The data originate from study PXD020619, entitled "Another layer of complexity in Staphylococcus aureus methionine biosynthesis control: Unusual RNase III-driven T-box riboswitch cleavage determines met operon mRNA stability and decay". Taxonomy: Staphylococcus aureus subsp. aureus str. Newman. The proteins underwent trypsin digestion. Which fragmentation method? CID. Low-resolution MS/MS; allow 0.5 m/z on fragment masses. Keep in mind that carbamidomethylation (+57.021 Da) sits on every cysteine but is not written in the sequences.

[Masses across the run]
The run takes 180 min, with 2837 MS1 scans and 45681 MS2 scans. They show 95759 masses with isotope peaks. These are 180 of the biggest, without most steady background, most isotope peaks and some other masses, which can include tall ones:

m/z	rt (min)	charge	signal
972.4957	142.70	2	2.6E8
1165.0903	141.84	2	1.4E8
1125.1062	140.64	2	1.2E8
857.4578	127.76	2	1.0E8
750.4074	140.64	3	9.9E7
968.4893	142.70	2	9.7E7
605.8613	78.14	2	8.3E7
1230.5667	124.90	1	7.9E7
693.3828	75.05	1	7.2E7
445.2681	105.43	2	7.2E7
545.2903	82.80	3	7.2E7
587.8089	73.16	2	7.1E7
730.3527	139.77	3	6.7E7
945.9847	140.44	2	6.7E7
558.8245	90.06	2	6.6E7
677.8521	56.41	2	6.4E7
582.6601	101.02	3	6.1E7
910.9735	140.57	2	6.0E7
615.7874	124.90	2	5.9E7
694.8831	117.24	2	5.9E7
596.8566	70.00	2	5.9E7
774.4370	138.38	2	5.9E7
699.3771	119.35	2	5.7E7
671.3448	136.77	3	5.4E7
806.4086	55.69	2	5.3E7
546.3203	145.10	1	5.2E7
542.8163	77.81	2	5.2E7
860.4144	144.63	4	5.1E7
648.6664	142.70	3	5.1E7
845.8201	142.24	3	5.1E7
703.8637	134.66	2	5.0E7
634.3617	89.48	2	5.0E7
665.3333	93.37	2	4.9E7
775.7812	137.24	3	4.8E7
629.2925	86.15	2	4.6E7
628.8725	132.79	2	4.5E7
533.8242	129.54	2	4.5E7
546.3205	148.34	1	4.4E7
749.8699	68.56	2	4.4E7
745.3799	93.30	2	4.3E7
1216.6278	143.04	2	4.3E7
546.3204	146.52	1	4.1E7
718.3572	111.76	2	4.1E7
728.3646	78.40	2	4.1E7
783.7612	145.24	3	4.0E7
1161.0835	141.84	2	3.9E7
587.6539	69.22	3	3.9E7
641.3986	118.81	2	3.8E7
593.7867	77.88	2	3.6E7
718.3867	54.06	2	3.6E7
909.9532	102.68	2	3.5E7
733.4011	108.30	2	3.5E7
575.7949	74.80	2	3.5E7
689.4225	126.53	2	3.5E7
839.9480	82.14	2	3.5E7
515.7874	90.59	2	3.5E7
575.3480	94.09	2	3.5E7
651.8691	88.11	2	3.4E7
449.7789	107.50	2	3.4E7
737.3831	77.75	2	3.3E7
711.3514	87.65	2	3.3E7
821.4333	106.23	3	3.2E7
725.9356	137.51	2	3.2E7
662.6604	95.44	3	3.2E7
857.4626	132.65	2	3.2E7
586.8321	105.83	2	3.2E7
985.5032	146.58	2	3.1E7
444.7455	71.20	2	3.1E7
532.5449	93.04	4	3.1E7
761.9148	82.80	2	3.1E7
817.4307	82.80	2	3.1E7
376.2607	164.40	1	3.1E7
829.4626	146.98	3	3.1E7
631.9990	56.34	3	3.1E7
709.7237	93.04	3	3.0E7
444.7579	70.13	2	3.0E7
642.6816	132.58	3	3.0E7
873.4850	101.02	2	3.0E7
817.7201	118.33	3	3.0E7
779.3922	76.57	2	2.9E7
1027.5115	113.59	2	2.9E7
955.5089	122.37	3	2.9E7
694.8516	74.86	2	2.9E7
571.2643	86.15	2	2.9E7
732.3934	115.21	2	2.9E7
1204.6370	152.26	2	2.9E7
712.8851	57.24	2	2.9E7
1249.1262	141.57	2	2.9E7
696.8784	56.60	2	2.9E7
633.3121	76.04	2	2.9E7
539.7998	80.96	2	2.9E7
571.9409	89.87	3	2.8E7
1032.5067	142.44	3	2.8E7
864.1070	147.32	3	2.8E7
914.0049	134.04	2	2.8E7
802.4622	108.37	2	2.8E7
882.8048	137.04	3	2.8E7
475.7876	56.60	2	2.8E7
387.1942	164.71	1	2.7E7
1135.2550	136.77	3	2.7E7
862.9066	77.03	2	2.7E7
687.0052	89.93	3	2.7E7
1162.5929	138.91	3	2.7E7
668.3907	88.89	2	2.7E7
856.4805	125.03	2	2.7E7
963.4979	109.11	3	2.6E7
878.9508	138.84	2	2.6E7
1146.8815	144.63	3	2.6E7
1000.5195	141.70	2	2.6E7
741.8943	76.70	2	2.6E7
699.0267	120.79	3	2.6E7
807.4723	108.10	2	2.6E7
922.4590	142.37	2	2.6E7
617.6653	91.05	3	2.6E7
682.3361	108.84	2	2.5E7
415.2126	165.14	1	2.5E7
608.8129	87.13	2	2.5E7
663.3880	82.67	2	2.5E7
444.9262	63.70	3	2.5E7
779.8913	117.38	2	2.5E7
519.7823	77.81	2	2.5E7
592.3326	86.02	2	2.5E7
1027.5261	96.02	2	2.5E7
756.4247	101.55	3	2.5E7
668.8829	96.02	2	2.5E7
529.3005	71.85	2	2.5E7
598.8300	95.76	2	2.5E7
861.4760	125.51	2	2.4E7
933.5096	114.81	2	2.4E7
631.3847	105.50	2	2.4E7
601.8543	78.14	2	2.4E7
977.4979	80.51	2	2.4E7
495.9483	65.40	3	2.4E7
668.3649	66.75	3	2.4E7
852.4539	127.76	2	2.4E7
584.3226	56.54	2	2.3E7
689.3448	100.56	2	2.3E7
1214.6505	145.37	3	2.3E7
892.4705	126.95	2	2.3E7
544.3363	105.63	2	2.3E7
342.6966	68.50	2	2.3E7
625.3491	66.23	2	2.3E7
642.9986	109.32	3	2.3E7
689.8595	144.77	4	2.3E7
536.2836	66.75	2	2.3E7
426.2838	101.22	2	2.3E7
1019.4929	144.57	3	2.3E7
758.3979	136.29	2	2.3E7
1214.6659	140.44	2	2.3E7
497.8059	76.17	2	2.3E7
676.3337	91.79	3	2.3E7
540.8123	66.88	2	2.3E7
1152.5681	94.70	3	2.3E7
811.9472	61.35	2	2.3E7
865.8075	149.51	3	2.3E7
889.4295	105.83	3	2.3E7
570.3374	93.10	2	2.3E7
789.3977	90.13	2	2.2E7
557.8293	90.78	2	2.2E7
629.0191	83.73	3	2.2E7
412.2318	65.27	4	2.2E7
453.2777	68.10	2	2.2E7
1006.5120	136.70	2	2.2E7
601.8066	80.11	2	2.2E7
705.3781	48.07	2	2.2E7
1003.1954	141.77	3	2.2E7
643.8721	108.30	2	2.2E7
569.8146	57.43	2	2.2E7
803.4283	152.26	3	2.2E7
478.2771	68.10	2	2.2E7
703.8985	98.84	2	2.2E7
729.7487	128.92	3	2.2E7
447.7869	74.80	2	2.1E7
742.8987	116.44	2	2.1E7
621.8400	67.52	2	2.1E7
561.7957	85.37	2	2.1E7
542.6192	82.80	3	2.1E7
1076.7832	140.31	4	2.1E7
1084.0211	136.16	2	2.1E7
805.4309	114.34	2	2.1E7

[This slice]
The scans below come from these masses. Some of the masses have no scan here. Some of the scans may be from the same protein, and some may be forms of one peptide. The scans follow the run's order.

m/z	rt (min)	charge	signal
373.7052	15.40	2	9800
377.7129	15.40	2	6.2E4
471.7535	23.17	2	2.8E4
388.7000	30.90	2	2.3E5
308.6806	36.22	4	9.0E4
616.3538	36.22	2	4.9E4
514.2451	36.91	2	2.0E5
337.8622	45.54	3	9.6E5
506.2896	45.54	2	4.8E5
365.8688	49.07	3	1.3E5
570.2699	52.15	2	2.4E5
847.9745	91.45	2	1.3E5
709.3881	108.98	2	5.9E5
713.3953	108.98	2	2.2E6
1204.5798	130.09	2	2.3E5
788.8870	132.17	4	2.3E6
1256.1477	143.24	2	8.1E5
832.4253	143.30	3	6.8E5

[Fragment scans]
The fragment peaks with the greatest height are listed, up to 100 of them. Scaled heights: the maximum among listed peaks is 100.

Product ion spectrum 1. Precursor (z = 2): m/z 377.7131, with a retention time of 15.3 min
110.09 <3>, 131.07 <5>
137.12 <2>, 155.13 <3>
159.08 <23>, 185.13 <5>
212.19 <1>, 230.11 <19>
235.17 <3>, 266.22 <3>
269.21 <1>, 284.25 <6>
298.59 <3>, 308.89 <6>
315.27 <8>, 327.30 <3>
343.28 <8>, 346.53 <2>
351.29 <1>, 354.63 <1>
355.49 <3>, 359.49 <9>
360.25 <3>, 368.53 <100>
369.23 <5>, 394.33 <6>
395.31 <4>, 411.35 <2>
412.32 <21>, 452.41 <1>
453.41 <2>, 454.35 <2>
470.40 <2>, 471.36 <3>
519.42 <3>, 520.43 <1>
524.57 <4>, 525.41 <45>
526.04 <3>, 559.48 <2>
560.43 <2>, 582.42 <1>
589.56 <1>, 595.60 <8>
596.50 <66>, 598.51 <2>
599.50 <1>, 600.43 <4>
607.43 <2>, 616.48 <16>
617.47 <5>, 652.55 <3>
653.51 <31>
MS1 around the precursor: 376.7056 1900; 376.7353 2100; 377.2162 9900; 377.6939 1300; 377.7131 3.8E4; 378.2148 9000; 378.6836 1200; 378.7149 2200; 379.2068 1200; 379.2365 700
Ions assigned:
  155.13 y(1)
  284.25 y(2)
  412.32 y(3)
  525.41 y(4)
  596.50 y(5)
  653.51 y(6)
  327.30 y(6)(2+)
  159.08 b(2)
  230.11 b(3)
  343.28 b(4)
  471.36 b(5)
  600.43 b(6)
  137.12 y(1)-H2O
  266.22 y(2)-H2O
  394.33 y(3)-H2O
  131.07 a(2)
  315.27 a(4)
  368.53 parent-H2O(2+)
Suggested sequence: TGAIQEK[Label:13C(6)15N(2)] - 99%
From: Elongation factor P (efp, A6QH73)

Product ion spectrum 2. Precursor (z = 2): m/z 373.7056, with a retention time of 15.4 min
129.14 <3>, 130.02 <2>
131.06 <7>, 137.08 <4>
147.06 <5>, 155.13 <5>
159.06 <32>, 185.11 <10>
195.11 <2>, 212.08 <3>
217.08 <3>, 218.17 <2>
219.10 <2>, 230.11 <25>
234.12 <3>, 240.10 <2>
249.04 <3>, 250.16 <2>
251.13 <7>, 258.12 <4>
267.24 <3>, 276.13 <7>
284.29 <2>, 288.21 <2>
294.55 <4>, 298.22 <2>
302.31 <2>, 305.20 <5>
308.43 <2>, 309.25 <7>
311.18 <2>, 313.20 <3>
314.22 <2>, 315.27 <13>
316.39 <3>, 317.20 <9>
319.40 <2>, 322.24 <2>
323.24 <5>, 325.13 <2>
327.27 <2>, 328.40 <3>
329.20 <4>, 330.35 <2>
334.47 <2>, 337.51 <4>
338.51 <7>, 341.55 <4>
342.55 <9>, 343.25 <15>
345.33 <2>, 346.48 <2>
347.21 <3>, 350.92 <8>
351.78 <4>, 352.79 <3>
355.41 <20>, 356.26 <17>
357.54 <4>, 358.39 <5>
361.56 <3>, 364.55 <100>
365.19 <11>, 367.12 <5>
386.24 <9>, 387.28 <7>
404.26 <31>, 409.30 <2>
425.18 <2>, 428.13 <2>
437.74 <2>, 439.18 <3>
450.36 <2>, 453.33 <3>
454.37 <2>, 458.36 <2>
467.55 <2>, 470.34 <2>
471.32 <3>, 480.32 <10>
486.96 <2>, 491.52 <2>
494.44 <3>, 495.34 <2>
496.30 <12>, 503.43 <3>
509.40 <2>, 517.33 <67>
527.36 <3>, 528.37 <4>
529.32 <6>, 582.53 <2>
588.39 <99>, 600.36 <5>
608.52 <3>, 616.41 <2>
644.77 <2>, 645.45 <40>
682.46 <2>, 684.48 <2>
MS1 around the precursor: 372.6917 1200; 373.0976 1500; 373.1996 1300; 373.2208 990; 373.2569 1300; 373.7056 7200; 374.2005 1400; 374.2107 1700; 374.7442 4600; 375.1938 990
Relative to scan 1, the neutral mass is about 8.01 Da lighter. The peaks in common include that scan's b(2), b(3), b(4), b(5) and b(6). Moved by the same mass: scan 1's y(1) to 147.06, y(2) to 276.13, y(3) to 404.26, y(4) to 517.33, y(5) to 588.39.
Ions assigned:
  147.06 y(1)
  276.13 y(2)
  404.26 y(3)
  517.33 y(4)
  588.39 y(5)
  645.45 y(6)
  159.06 b(2)
  230.11 b(3)
  343.25 b(4)
  471.32 b(5)
  600.36 b(6)
  129.14 y(1)-H2O
  386.24 y(3)-H2O
  212.08 b(3)-H2O
  453.33 b(5)-H2O
  315.27 a(4)
  364.55 parent-H2O(2+)
Suggested sequence: TGAIQEK - 99%
From: Elongation factor P (efp, A6QH73)

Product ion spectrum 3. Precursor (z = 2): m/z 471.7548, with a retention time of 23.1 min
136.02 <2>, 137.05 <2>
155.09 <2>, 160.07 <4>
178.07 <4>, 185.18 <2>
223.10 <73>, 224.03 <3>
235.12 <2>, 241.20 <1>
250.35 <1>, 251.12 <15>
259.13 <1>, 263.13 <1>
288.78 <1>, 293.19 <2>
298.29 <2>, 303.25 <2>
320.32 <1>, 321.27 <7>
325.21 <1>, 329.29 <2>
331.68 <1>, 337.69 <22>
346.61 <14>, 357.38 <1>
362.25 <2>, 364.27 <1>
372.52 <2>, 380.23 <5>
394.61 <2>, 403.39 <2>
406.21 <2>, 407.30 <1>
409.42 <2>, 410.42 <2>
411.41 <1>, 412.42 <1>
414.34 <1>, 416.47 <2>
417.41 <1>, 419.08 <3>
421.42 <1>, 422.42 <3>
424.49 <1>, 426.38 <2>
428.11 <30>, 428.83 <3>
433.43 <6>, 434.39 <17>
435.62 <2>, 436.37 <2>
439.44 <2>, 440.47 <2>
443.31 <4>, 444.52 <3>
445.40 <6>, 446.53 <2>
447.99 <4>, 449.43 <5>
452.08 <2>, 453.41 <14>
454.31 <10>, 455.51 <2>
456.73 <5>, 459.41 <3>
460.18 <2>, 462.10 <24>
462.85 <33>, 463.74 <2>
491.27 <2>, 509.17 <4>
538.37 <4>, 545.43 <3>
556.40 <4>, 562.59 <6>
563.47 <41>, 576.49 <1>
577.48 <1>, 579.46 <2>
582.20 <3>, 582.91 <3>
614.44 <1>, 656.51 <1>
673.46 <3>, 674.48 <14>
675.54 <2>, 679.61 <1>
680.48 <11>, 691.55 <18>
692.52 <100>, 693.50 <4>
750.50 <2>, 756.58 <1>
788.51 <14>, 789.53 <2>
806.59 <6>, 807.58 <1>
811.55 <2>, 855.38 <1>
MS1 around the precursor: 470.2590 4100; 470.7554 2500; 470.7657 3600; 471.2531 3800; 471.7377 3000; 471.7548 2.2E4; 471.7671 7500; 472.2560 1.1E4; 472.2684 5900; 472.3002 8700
Ions assigned:
  321.27 y(2)
  434.39 y(3)
  563.47 y(4)
  692.52 y(5)
  346.61 y(5)(2+)
  428.11 y(6)(2+)
  251.12 b(2)
  380.23 b(3)
  509.17 b(4)
  788.51 b(6)
  416.47 y(3)-H2O
  545.43 y(4)-H2O
  674.48 y(5)-H2O
  337.69 y(5)-H2O(2+)
  223.10 a(2)
  462.85 parent-H2O(2+)
  693.50 y(5)+i
  789.53 b(6)+i
Suggested sequence: SYEEIR[Label:13C(6)15N(4)]K[Label:13C(6)15N(2)] - 99%
From: ATP-dependent zinc metalloprotease FtsH (ftsH, A0A0H3KEJ6)

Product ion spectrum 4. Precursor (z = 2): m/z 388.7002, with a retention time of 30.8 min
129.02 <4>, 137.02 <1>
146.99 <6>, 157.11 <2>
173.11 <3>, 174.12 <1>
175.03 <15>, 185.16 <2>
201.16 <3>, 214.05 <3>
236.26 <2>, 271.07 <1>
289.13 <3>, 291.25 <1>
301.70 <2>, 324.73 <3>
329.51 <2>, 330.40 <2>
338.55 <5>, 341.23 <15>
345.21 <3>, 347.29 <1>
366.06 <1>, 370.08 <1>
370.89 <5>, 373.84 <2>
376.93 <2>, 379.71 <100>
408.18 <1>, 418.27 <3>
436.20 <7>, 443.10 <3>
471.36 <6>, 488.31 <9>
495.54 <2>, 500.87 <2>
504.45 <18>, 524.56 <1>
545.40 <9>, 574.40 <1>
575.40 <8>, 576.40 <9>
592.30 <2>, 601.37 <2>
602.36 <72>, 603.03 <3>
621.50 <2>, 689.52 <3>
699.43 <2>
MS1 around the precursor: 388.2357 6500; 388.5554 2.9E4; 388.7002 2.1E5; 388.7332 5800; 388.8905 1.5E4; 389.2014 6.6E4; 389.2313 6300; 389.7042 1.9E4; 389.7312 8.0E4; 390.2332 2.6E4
Ions assigned:
  341.23 y(3)
  488.31 y(4)
  545.40 y(5)
  602.36 y(6)
  301.70 y(6)(2+)
  689.52 y(7)
  345.21 y(7)(2+)
  175.03 b(2)
  289.13 b(4)
  436.20 b(5)
  471.36 y(4)-NH3
  214.05 b(3)-H2O
  418.27 b(5)-H2O
  379.71 parent-H2O(2+)
Suggested sequence: SSGGFGVR[Label:13C(6)15N(4)] - 99%
From: Pyruvate carboxylase (pycA, A0A0H3JRU9)

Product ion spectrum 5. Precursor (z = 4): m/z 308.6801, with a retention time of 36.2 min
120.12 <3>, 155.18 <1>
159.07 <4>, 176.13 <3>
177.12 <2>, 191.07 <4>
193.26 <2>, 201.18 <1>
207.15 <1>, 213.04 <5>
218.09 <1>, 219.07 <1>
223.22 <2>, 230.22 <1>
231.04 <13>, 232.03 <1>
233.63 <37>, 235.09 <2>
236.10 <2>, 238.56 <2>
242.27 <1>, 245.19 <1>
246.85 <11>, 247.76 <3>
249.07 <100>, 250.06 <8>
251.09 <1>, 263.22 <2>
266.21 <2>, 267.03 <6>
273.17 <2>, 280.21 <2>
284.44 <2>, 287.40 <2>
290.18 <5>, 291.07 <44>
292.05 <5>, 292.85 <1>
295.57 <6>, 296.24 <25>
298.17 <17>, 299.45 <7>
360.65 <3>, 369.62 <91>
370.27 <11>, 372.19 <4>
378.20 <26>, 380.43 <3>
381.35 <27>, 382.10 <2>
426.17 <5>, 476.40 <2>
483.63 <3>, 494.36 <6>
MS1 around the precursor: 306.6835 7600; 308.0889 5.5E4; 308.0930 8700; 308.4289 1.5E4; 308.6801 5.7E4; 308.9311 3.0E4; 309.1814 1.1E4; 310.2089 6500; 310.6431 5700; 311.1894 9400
Ions assigned:
  291.07 y(2)
  296.24 y(5)(2+)
  369.62 y(6)(2+)
  266.21 b(2)
  381.35 b(3)
  494.36 b(4)
  120.12 imm F
Suggested sequence: VR[Label:13C(6)15N(4)]DLFDNAK[Label:13C(6)15N(2)]K[Label:13C(6)15N(2)] - 98%
From: ATP-dependent zinc metalloprotease FtsH (ftsH, A0A0H3KEJ6)

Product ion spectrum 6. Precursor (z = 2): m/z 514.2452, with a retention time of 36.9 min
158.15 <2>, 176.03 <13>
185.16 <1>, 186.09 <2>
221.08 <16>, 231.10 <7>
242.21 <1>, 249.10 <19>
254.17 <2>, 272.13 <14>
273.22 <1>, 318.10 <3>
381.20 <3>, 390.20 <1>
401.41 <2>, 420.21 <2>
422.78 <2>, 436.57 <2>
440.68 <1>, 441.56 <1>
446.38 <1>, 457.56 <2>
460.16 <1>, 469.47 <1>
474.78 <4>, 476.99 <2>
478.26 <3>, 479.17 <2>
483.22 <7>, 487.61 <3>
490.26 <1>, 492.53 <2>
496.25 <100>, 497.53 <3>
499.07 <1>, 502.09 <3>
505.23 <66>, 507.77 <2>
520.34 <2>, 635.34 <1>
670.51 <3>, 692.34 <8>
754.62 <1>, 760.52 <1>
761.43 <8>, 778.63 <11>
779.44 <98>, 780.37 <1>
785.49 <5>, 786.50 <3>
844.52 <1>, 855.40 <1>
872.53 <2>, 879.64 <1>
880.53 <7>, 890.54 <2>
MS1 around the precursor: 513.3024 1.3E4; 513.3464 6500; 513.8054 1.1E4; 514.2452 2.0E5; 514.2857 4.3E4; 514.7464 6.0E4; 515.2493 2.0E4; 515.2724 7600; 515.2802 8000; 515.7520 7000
Ions assigned:
  520.34 y(4)
  692.34 y(6)
  779.44 y(7)
  880.53 y(8)
  249.10 b(2)
  761.43 y(7)-H2O
  381.20 y(7)-H2O(2+)
  231.10 b(2)-H2O
  318.10 b(3)-H2O
  221.08 a(2)
  505.23 parent-H2O(2+)
  780.37 y(7)+i
Suggested sequence: FTSGDYTTK[Label:13C(6)15N(2)] - 99%
From: Pyruvate carboxylase (pycA, A0A0H3JRU9)

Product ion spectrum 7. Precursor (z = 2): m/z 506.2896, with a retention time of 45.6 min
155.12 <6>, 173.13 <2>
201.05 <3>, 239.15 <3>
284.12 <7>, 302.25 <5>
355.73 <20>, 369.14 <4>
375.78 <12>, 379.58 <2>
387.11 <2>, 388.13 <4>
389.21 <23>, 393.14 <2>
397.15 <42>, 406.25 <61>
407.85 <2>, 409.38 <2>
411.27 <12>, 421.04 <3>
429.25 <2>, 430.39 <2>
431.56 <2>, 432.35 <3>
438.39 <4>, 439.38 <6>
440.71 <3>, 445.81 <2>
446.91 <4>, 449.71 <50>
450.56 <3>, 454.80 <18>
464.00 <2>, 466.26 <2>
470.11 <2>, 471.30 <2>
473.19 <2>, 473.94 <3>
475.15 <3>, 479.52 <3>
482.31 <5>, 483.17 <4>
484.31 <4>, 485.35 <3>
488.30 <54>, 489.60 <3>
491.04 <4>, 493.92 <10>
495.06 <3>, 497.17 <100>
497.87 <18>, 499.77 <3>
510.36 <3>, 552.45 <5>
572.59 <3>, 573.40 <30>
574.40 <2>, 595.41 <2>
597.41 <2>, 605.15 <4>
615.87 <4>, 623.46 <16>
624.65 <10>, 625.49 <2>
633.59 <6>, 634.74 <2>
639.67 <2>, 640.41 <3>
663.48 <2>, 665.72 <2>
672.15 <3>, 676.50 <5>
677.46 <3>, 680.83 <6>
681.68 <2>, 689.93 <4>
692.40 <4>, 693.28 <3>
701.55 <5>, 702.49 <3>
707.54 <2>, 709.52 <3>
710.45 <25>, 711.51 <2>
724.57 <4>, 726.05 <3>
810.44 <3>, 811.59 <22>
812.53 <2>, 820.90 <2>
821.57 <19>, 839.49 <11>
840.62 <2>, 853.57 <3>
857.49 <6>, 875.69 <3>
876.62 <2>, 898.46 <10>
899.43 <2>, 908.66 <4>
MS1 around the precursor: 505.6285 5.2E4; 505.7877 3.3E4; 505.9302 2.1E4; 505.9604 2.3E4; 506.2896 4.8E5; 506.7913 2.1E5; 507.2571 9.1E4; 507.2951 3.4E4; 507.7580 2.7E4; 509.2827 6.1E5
Ions assigned:
  155.12 y(1)
  389.21 y(3)
  573.40 y(5)
  811.59 y(7)
  406.25 y(7)(2+)
  898.46 y(8)
  449.71 y(8)(2+)
  201.05 b(2)
  439.38 b(4)
  510.36 b(5)
  623.46 b(6)
  857.49 b(8)
  484.31 y(4)-H2O
  839.49 b(8)-H2O
  411.27 a(4)
  355.73 y(6)(2+) or b(7)(2+)
  710.45 y(6) or b(7)
  497.17 parent-H2O(2+)
  574.40 y(5)+i
  812.53 y(7)+i
  840.62 b(8)-H2O+i
  899.43 y(8)+i
Suggested sequence: LSTHAISFK[Label:13C(6)15N(2)] - 99%
From: Pyruvate carboxylase (pycA, A0A0H3JRU9)

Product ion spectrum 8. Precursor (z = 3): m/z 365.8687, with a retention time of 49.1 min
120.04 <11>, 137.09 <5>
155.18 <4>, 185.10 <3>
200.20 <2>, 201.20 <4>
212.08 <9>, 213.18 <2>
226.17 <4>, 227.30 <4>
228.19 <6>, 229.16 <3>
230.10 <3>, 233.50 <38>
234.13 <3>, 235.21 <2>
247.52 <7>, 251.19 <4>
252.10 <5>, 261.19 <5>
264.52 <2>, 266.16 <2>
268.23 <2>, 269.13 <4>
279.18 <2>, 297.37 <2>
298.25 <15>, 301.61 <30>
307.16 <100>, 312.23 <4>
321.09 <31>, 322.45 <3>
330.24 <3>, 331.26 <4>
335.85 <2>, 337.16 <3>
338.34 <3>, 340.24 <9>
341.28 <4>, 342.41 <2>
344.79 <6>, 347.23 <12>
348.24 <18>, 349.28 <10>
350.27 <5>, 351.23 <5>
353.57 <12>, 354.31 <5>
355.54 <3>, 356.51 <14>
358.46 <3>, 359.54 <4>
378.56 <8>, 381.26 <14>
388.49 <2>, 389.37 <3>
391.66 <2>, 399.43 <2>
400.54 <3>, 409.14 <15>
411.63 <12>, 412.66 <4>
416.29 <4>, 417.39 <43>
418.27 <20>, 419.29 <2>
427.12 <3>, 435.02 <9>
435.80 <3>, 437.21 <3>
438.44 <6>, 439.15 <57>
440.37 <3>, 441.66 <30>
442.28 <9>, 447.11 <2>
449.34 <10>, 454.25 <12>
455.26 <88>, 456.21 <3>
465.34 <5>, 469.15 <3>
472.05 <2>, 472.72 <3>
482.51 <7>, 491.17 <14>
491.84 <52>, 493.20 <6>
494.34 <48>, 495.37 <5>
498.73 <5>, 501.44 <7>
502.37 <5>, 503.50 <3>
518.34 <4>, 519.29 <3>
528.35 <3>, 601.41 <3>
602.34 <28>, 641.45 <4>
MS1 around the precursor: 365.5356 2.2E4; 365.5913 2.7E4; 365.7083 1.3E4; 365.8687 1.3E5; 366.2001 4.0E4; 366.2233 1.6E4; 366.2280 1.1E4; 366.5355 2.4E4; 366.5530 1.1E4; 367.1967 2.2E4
Compared with scan 5, this peptide measures about 136.11 Da lighter. The peaks in common include scan 5's b(2), b(3) and b(4). Moved by the same mass, divided by the ion's charge: that scan's y(2) to 155.18 (y(1) here), y(6)(2+) to 301.61 (y(5)(2+) here).
Ions assigned:
  155.18 y(1)
  226.17 y(2)
  340.24 y(3)
  455.26 y(4)
  602.34 y(5)
  301.61 y(5)(2+)
  266.16 b(2)
  381.26 b(3)
  494.34 b(4)
  641.45 b(5)
  321.09 b(5)(2+)
  120.04 imm F
  456.21 y(4)+i
  495.37 b(4)+i
Suggested sequence: VR[Label:13C(6)15N(4)]DLFDNAK[Label:13C(6)15N(2)] - 99%
From: ATP-dependent zinc metalloprotease FtsH (ftsH, A0A0H3KEJ6)

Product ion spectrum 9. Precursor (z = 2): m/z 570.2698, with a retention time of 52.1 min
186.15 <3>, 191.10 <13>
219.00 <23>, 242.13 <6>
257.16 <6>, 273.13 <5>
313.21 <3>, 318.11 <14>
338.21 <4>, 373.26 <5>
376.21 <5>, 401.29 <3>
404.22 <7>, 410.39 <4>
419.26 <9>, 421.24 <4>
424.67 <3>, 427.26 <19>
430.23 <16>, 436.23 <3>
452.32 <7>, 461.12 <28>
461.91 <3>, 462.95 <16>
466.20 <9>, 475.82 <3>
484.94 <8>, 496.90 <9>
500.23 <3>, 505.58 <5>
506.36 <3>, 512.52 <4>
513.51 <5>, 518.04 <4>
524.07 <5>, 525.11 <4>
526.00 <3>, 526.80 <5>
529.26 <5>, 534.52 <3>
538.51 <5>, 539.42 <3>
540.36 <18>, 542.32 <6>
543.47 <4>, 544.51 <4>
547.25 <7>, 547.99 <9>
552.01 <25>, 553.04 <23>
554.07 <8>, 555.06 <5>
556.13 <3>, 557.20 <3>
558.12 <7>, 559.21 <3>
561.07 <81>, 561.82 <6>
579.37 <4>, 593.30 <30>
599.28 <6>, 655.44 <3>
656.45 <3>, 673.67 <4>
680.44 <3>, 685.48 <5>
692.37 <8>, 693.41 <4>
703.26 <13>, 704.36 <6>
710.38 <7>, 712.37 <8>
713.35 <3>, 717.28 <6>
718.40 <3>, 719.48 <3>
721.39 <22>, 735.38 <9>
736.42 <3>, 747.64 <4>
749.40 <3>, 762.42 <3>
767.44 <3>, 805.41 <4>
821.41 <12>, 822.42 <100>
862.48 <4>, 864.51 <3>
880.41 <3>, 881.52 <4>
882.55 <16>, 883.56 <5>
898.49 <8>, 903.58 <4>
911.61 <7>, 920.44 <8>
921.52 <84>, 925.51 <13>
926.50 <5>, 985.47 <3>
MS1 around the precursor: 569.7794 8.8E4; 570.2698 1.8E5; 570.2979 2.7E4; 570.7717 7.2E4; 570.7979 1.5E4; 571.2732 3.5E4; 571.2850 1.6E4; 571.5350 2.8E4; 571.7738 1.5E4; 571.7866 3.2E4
Ions assigned:
  242.13 y(2)
  373.26 y(3)
  430.23 y(4)
  593.30 y(5)
  721.39 y(6)
  822.42 y(7)
  921.52 y(8)
  219.00 b(2)
  318.11 b(3)
  419.26 b(4)
  547.25 b(5)
  710.38 b(6)
  767.44 b(7)
  898.49 b(8)
  985.47 b(9)
  703.26 y(6)-H2O
  805.41 y(7)-NH3
  401.29 b(4)-H2O
  529.26 b(5)-H2O
  692.37 b(6)-H2O
  749.40 b(7)-H2O
  880.41 b(8)-H2O
  191.10 a(2)
  561.07 parent-H2O(2+)
  693.41 b(6)-H2O+i
Suggested sequence: SMVTQYGMSK[Label:13C(6)15N(2)] - 99%
From: ATP-dependent zinc metalloprotease FtsH (ftsH, A0A0H3KEJ6)

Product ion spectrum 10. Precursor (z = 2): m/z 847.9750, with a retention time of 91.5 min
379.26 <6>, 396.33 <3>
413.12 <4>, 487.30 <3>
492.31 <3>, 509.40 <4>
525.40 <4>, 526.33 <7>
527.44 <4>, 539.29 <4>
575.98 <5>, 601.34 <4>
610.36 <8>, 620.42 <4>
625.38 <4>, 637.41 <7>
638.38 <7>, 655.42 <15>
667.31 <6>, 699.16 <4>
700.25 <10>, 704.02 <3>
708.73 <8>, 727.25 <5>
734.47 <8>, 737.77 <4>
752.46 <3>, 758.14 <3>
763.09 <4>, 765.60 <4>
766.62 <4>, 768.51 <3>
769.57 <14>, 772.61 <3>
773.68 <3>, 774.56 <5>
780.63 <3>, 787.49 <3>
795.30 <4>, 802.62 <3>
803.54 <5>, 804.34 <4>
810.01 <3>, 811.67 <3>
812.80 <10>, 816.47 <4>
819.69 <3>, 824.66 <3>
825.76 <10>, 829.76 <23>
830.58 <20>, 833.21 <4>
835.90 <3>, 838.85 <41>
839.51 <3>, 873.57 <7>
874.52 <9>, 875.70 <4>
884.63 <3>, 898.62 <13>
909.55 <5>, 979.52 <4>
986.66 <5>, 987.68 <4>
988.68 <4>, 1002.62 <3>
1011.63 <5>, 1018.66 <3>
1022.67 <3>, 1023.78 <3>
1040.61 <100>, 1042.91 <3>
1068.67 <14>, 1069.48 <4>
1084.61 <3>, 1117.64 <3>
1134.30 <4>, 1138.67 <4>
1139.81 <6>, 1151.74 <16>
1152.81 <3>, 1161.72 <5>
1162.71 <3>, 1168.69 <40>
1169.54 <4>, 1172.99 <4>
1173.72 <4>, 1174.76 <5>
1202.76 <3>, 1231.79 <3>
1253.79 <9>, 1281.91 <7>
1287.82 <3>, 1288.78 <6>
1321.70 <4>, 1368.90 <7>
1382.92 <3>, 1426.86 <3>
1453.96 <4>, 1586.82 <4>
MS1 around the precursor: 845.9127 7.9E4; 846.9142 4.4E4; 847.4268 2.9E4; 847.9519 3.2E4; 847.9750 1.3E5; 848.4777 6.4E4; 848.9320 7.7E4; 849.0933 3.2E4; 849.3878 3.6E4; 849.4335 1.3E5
Ions assigned:
  487.30 y(4)
  601.34 y(5)
  700.25 y(6)
  829.76 y(7)
  1040.61 y(9)
  1168.69 y(10)
  1281.91 y(11)
  1368.90 y(12)
  655.42 b(6)
  752.46 b(7)
  1321.70 b(12)
  1022.67 y(9)-H2O
  1151.74 y(10)-NH3
  396.33 b(4)-H2O
  509.40 b(5)-H2O
  637.41 b(6)-H2O
  638.38 b(6)-NH3
  838.85 parent-H2O(2+)
  1152.81 y(10)-NH3+i
  1169.54 y(10)+i
Suggested sequence: LNVSIQPNEVNLQVK - 99%
From: Uncharacterized protein (NWMN_2063, A0A0H3KE83)

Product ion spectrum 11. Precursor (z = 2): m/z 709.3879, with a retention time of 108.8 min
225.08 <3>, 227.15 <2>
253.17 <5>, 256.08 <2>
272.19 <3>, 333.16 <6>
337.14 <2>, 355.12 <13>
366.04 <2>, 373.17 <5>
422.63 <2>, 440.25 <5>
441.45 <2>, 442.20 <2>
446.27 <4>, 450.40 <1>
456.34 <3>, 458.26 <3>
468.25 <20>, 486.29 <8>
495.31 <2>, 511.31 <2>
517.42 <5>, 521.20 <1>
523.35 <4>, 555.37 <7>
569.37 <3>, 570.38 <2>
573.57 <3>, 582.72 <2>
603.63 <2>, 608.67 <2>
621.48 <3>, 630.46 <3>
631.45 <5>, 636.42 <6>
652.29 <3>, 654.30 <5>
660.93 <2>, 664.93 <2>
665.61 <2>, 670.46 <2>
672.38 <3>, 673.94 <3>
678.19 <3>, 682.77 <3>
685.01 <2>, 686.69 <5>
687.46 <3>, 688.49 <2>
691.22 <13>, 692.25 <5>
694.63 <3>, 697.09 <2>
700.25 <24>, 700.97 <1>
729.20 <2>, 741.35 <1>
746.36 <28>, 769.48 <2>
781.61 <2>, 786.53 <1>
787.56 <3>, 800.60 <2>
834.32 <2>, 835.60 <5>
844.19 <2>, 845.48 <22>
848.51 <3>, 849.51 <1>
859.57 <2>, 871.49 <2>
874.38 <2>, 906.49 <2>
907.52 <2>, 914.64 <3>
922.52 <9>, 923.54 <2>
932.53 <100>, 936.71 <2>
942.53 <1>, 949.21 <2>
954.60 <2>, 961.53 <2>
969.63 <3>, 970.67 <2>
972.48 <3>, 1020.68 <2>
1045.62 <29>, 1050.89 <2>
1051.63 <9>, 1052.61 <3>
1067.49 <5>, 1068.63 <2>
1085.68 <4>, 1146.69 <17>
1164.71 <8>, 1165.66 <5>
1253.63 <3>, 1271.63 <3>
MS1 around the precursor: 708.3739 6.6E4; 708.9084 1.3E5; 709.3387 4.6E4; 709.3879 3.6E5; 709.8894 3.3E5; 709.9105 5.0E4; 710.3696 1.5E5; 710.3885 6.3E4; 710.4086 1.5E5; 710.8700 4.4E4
Ions assigned:
  333.16 y(2)
  446.27 y(3)
  517.42 y(4)
  631.45 y(5)
  746.36 y(6)
  845.48 y(7)
  932.53 y(8)
  1045.62 y(9)
  523.35 y(9)(2+)
  1146.69 y(10)
  630.46 y(11)(2+)
  272.19 b(3)
  373.17 b(4)
  486.29 b(5)
  672.38 b(7)
  787.56 b(8)
  972.48 b(10)
  1085.68 b(11)
  1271.63 b(12)
  355.12 b(4)-H2O
  468.25 b(5)-H2O
  555.37 b(6)-H2O
  1253.63 b(12)-H2O
  700.25 parent-H2O(2+)
Suggested sequence: TGLTISVDNAIWK - 99%
From: Elongation factor P (efp, A6QH73)

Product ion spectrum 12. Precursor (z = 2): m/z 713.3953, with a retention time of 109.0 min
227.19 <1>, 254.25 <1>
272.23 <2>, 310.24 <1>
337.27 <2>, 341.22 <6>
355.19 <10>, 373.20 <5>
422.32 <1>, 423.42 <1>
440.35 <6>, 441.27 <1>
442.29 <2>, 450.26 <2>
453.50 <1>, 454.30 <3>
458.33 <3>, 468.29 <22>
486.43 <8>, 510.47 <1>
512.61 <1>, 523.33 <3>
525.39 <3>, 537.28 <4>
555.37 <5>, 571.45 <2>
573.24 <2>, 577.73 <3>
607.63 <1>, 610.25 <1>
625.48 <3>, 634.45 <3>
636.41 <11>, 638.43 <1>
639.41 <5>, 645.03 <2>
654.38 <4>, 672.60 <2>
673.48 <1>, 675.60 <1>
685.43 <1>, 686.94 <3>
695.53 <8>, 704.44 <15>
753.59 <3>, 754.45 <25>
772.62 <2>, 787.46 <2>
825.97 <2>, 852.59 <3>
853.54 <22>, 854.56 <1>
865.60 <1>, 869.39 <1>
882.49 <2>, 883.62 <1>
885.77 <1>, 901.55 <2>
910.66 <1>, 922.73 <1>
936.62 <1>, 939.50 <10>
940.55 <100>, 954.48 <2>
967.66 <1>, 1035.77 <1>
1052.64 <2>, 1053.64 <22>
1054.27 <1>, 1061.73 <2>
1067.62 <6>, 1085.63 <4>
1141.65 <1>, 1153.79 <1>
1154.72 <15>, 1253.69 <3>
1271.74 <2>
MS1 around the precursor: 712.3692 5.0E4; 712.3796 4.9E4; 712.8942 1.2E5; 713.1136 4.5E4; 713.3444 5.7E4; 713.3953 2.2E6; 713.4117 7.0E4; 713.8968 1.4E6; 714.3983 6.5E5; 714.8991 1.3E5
Against scan 11, this peptide measures about 8.01 Da heavier. Shared peaks include scan 11's b(4), b(5) and b(11). Moved by the same mass: scan 11's y(2) to 341.22, y(3) to 454.30, y(4) to 525.39, y(5) to 639.41, y(6) to 754.45.
Ions assigned:
  341.22 y(2)
  454.30 y(3)
  525.39 y(4)
  639.41 y(5)
  754.45 y(6)
  853.54 y(7)
  940.55 y(8)
  1053.64 y(9)
  1154.72 y(10)
  634.45 y(11)(2+)
  373.20 b(4)
  486.43 b(5)
  573.24 b(6)
  1085.63 b(11)
  355.19 b(4)-H2O
  468.29 b(5)-H2O
  555.37 b(6)-H2O
  954.48 b(10)-H2O
  1067.62 b(11)-H2O
  1253.69 b(12)-H2O
  458.33 a(5)
  704.44 parent-H2O(2+)
  854.56 y(7)+i
Suggested sequence: TGLTISVDNAIWK[Label:13C(6)15N(2)] - 99%
From: Elongation factor P (efp, A6QH73)

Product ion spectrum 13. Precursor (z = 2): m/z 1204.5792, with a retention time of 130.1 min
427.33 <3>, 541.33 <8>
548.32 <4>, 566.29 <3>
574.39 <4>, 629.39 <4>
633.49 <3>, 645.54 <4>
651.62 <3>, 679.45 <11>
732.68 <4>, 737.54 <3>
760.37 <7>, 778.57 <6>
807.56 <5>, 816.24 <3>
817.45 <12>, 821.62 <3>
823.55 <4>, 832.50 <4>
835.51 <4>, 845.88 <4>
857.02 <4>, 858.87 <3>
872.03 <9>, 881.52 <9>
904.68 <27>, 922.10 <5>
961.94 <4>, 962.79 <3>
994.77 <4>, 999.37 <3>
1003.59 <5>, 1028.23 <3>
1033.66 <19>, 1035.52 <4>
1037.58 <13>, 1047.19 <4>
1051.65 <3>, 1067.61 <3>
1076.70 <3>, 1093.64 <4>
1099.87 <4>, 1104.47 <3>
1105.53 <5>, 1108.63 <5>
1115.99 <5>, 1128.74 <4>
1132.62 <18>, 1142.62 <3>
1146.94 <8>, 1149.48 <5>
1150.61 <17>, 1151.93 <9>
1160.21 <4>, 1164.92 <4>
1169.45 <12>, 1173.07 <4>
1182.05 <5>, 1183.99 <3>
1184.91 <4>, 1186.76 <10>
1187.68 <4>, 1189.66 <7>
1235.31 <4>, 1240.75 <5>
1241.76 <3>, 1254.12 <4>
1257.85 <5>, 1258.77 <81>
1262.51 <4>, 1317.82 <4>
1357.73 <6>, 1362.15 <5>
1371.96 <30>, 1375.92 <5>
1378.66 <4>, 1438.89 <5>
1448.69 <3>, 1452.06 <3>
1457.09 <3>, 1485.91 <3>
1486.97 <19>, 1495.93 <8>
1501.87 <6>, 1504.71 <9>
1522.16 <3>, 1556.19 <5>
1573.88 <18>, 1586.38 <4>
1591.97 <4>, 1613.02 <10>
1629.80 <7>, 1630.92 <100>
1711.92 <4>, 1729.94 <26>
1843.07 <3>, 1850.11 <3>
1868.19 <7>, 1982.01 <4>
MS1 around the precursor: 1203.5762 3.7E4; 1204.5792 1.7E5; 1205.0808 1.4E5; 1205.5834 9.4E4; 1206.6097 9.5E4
Ions assigned:
  427.33 y(3)
  541.33 y(4)
  904.68 y(7)
  1033.66 y(8)
  1258.77 y(11)
  1371.96 y(12)
  1486.97 y(13)
  1573.88 y(14)
  1630.92 y(15)
  1729.94 y(16)
  1843.07 y(17)
  1047.19 y(19)(2+)
  1169.45 y(21)(2+)
  566.29 b(5)
  679.45 b(6)
  778.57 b(7)
  835.51 b(8)
  1037.58 b(10)
  1150.61 b(11)
  1375.92 b(14)
  1504.71 b(15)
  1591.97 b(16)
  1982.01 b(19)
  1240.75 y(11)-H2O
  1613.02 y(15)-H2O
  1711.92 y(16)-H2O
  548.32 b(5)-H2O
  760.37 b(7)-H2O
  1132.62 b(11)-H2O
  1189.66 b(12)-H2O
  1357.73 b(14)-H2O
  1850.11 b(18)-H2O
  807.56 a(8)
  817.45 y(6) or b(8)-H2O
Suggested sequence: ADESYLVGSDLGPAESYLNIER[Label:13C(6)15N(4)] - 99%
From: Pyruvate carboxylase (pycA, A0A0H3JRU9)

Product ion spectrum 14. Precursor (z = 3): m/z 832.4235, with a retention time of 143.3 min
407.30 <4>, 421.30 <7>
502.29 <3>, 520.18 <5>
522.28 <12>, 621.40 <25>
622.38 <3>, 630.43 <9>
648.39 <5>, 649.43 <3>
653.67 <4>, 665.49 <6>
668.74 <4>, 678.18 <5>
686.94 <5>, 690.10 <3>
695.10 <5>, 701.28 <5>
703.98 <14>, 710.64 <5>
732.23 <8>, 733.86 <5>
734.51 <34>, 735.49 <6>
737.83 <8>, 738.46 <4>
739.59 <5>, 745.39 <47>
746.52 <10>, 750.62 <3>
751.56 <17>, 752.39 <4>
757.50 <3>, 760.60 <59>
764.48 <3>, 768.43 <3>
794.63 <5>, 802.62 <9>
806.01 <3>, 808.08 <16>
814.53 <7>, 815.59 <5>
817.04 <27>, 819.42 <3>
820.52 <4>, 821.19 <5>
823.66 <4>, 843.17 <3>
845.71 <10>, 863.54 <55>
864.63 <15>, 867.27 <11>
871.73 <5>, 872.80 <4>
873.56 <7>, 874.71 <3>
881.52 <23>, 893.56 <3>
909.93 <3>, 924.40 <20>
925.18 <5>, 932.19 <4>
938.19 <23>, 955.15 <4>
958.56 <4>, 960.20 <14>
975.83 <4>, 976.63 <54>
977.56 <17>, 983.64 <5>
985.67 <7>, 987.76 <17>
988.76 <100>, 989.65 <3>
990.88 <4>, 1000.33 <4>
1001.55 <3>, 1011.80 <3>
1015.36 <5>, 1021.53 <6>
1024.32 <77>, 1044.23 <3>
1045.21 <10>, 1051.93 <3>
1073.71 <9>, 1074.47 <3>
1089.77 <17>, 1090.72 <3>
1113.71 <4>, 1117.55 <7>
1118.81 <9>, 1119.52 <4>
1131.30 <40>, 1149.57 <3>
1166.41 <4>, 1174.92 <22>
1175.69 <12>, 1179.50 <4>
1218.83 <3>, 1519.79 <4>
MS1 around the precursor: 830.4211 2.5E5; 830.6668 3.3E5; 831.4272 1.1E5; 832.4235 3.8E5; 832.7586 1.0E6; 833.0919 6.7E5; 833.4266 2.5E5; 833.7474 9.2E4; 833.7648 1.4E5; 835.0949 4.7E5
Ions assigned:
  407.30 y(3)
  522.28 y(4)
  621.40 y(5)
  734.51 y(6)
  863.54 y(7)
  976.63 y(8)
  1089.77 y(9)
  1218.83 y(10)
  802.62 y(13)(2+)
  867.27 y(14)(2+)
  924.40 y(15)(2+)
  960.20 y(16)(2+)
  988.76 y(17)(2+)
  1024.32 y(18)(2+)
  1073.71 y(19)(2+)
  1131.30 y(20)(2+)
  648.39 b(7)
  1021.53 b(10)
  1149.57 b(11)
  703.98 b(13)(2+)
  1519.79 b(14)
  760.60 b(14)(2+)
  817.04 b(15)(2+)
  881.52 b(16)(2+)
  938.19 b(17)(2+)
  987.76 b(18)(2+)
  1045.21 b(19)(2+)
  1118.81 b(20)(2+)
  502.29 b(5)-H2O
  745.39 b(8)-H2O
  751.56 b(14)-H2O(2+)
  808.08 b(15)-H2O(2+)
  630.43 b(12)-H2O(2+) or b(7)-H2O
  1174.92 y(21)(2+) or b(21)(2+)
  622.38 y(5)+i
  735.49 y(6)+i
  746.52 b(8)-H2O+i
  864.63 y(7)+i
  977.56 y(8)+i
  1090.72 y(9)+i
Suggested sequence: FSDVAGADEEKQELIEIVDFLK - 99%
From: ATP-dependent zinc metalloprotease FtsH (ftsH, A0A0H3KEJ6)

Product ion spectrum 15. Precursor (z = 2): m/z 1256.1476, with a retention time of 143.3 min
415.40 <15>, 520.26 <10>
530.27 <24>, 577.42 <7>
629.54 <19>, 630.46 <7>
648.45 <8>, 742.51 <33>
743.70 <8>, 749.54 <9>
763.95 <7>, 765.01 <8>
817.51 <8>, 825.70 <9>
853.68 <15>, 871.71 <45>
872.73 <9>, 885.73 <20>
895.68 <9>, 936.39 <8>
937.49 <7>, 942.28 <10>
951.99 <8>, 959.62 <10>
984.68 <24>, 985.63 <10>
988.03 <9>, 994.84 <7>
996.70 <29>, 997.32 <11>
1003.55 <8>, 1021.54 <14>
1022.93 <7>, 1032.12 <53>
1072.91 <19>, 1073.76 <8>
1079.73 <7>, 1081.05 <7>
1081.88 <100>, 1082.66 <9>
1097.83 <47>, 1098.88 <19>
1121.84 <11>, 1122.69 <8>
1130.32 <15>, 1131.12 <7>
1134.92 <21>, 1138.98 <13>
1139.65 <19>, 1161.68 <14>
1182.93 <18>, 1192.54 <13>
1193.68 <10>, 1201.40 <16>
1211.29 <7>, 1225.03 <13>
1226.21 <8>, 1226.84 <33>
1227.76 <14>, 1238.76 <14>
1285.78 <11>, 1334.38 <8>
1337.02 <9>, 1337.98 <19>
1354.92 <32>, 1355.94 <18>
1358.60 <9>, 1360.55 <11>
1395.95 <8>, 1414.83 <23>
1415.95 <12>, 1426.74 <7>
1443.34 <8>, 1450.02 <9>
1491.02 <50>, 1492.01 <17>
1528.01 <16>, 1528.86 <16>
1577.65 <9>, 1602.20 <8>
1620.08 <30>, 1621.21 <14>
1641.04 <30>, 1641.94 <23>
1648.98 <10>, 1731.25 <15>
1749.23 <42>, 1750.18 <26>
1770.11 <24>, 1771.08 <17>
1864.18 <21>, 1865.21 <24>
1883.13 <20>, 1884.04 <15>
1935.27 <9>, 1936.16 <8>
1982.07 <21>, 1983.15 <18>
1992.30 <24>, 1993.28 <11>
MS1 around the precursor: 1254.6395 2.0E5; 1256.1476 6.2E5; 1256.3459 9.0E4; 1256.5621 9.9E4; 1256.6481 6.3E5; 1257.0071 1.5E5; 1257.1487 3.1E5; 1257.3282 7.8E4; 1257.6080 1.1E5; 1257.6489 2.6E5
Relative to scan 14, the neutral mass is about 16.03 Da heavier. Shared peaks include that scan's b(7) and b(10). Moved by the same mass, divided by the ion's charge: that scan's y(17)(2+) to 996.70, y(18)(2+) to 1032.12, y(19)(2+) to 1081.88.
Ions assigned:
  415.40 y(3)
  530.27 y(4)
  629.54 y(5)
  742.51 y(6)
  871.71 y(7)
  984.68 y(8)
  1097.83 y(9)
  1226.84 y(10)
  1354.92 y(11)
  1491.02 y(12)
  1620.08 y(13)
  1749.23 y(14)
  1864.18 y(15)
  1935.27 y(16)
  1992.30 y(17)
  996.70 y(17)(2+)
  1032.12 y(18)(2+)
  1081.88 y(19)(2+)
  1182.93 y(21)(2+)
  520.26 b(5)
  577.42 b(6)
  648.45 b(7)
  1021.54 b(10)
  1285.78 b(12)
  1414.83 b(13)
  1528.01 b(14)
  1641.04 b(15)
  1770.11 b(16)
  885.73 b(16)(2+)
  1883.13 b(17)
  942.28 b(17)(2+)
  1982.07 b(18)
  853.68 y(7)-H2O
  1079.73 y(9)-H2O
  1337.98 y(11)-NH3
  1602.20 y(13)-H2O
  1003.55 b(10)-H2O
  743.70 y(6)+i
  872.73 y(7)+i
  985.63 y(8)+i
  1098.88 y(9)+i
  1227.76 y(10)+i
  1355.94 y(11)+i
  1415.95 b(13)+i
  1492.01 y(12)+i
  1528.86 b(14)+i
  1621.21 y(13)+i
  1641.94 b(15)+i
  1750.18 y(14)+i
  1771.08 b(16)+i
  1865.21 y(15)+i
  1884.04 b(17)+i
  1936.16 y(16)+i
  1983.15 b(18)+i
  1993.28 y(17)+i
Suggested sequence: FSDVAGADEEK[Label:13C(6)15N(2)]QELIEIVDFLK[Label:13C(6)15N(2)] - 99%
From: ATP-dependent zinc metalloprotease FtsH (ftsH, A0A0H3KEJ6)

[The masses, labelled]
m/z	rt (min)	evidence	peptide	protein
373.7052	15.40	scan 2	TGAIQEK	efp
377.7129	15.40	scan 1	TGAIQEK[Label:13C(6)15N(2)]	efp
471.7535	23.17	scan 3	SYEEIR[Label:13C(6)15N(4)]K[Label:13C(6)15N(2)]	ftsH
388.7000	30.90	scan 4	SSGGFGVR[Label:13C(6)15N(4)]	pycA
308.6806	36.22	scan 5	VR[Label:13C(6)15N(4)]DLFDNAK[Label:13C(6)15N(2)]K[Label:13C(6)15N(2)]	ftsH
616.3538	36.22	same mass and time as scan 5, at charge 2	VR[Label:13C(6)15N(4)]DLFDNAK[Label:13C(6)15N(2)]K[Label:13C(6)15N(2)]	ftsH
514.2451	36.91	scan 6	FTSGDYTTK[Label:13C(6)15N(2)]	pycA
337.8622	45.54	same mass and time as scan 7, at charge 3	LSTHAISFK[Label:13C(6)15N(2)]	pycA
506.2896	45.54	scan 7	LSTHAISFK[Label:13C(6)15N(2)]	pycA
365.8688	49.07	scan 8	VR[Label:13C(6)15N(4)]DLFDNAK[Label:13C(6)15N(2)]	ftsH
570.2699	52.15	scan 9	SMVTQYGMSK[Label:13C(6)15N(2)]	ftsH
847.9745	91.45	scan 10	LNVSIQPNEVNLQVK	Uncharacterized protein (A0A0H3KE83)
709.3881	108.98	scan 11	TGLTISVDNAIWK	efp
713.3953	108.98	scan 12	TGLTISVDNAIWK[Label:13C(6)15N(2)]	efp
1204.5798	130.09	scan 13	ADESYLVGSDLGPAESYLNIER[Label:13C(6)15N(4)]	pycA
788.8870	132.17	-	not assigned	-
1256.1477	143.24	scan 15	FSDVAGADEEK[Label:13C(6)15N(2)]QELIEIVDFLK[Label:13C(6)15N(2)]	ftsH
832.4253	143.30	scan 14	FSDVAGADEEKQELIEIVDFLK	ftsH

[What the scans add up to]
- Scans 1, 2, 11 and 12: 2 peptides of Elongation factor P (efp, A6QH73). These scans cover residues 9-21 and 46-52 of its 185 residues.
- Scans 3, 5, 8, 9, 14 and 15: 5 peptides of ATP-dependent zinc metalloprotease FtsH (ftsH, A0A0H3KEJ6). These scans cover residues 164-185, 246-255, 513-522 and 635-641 of its 697 residues.
- Scans 4, 6, 7 and 13: 4 peptides of Pyruvate carboxylase (pycA, A0A0H3JRU9). These scans cover residues 47-68, 368-375, 398-406 and 440-448 of its 1150 residues.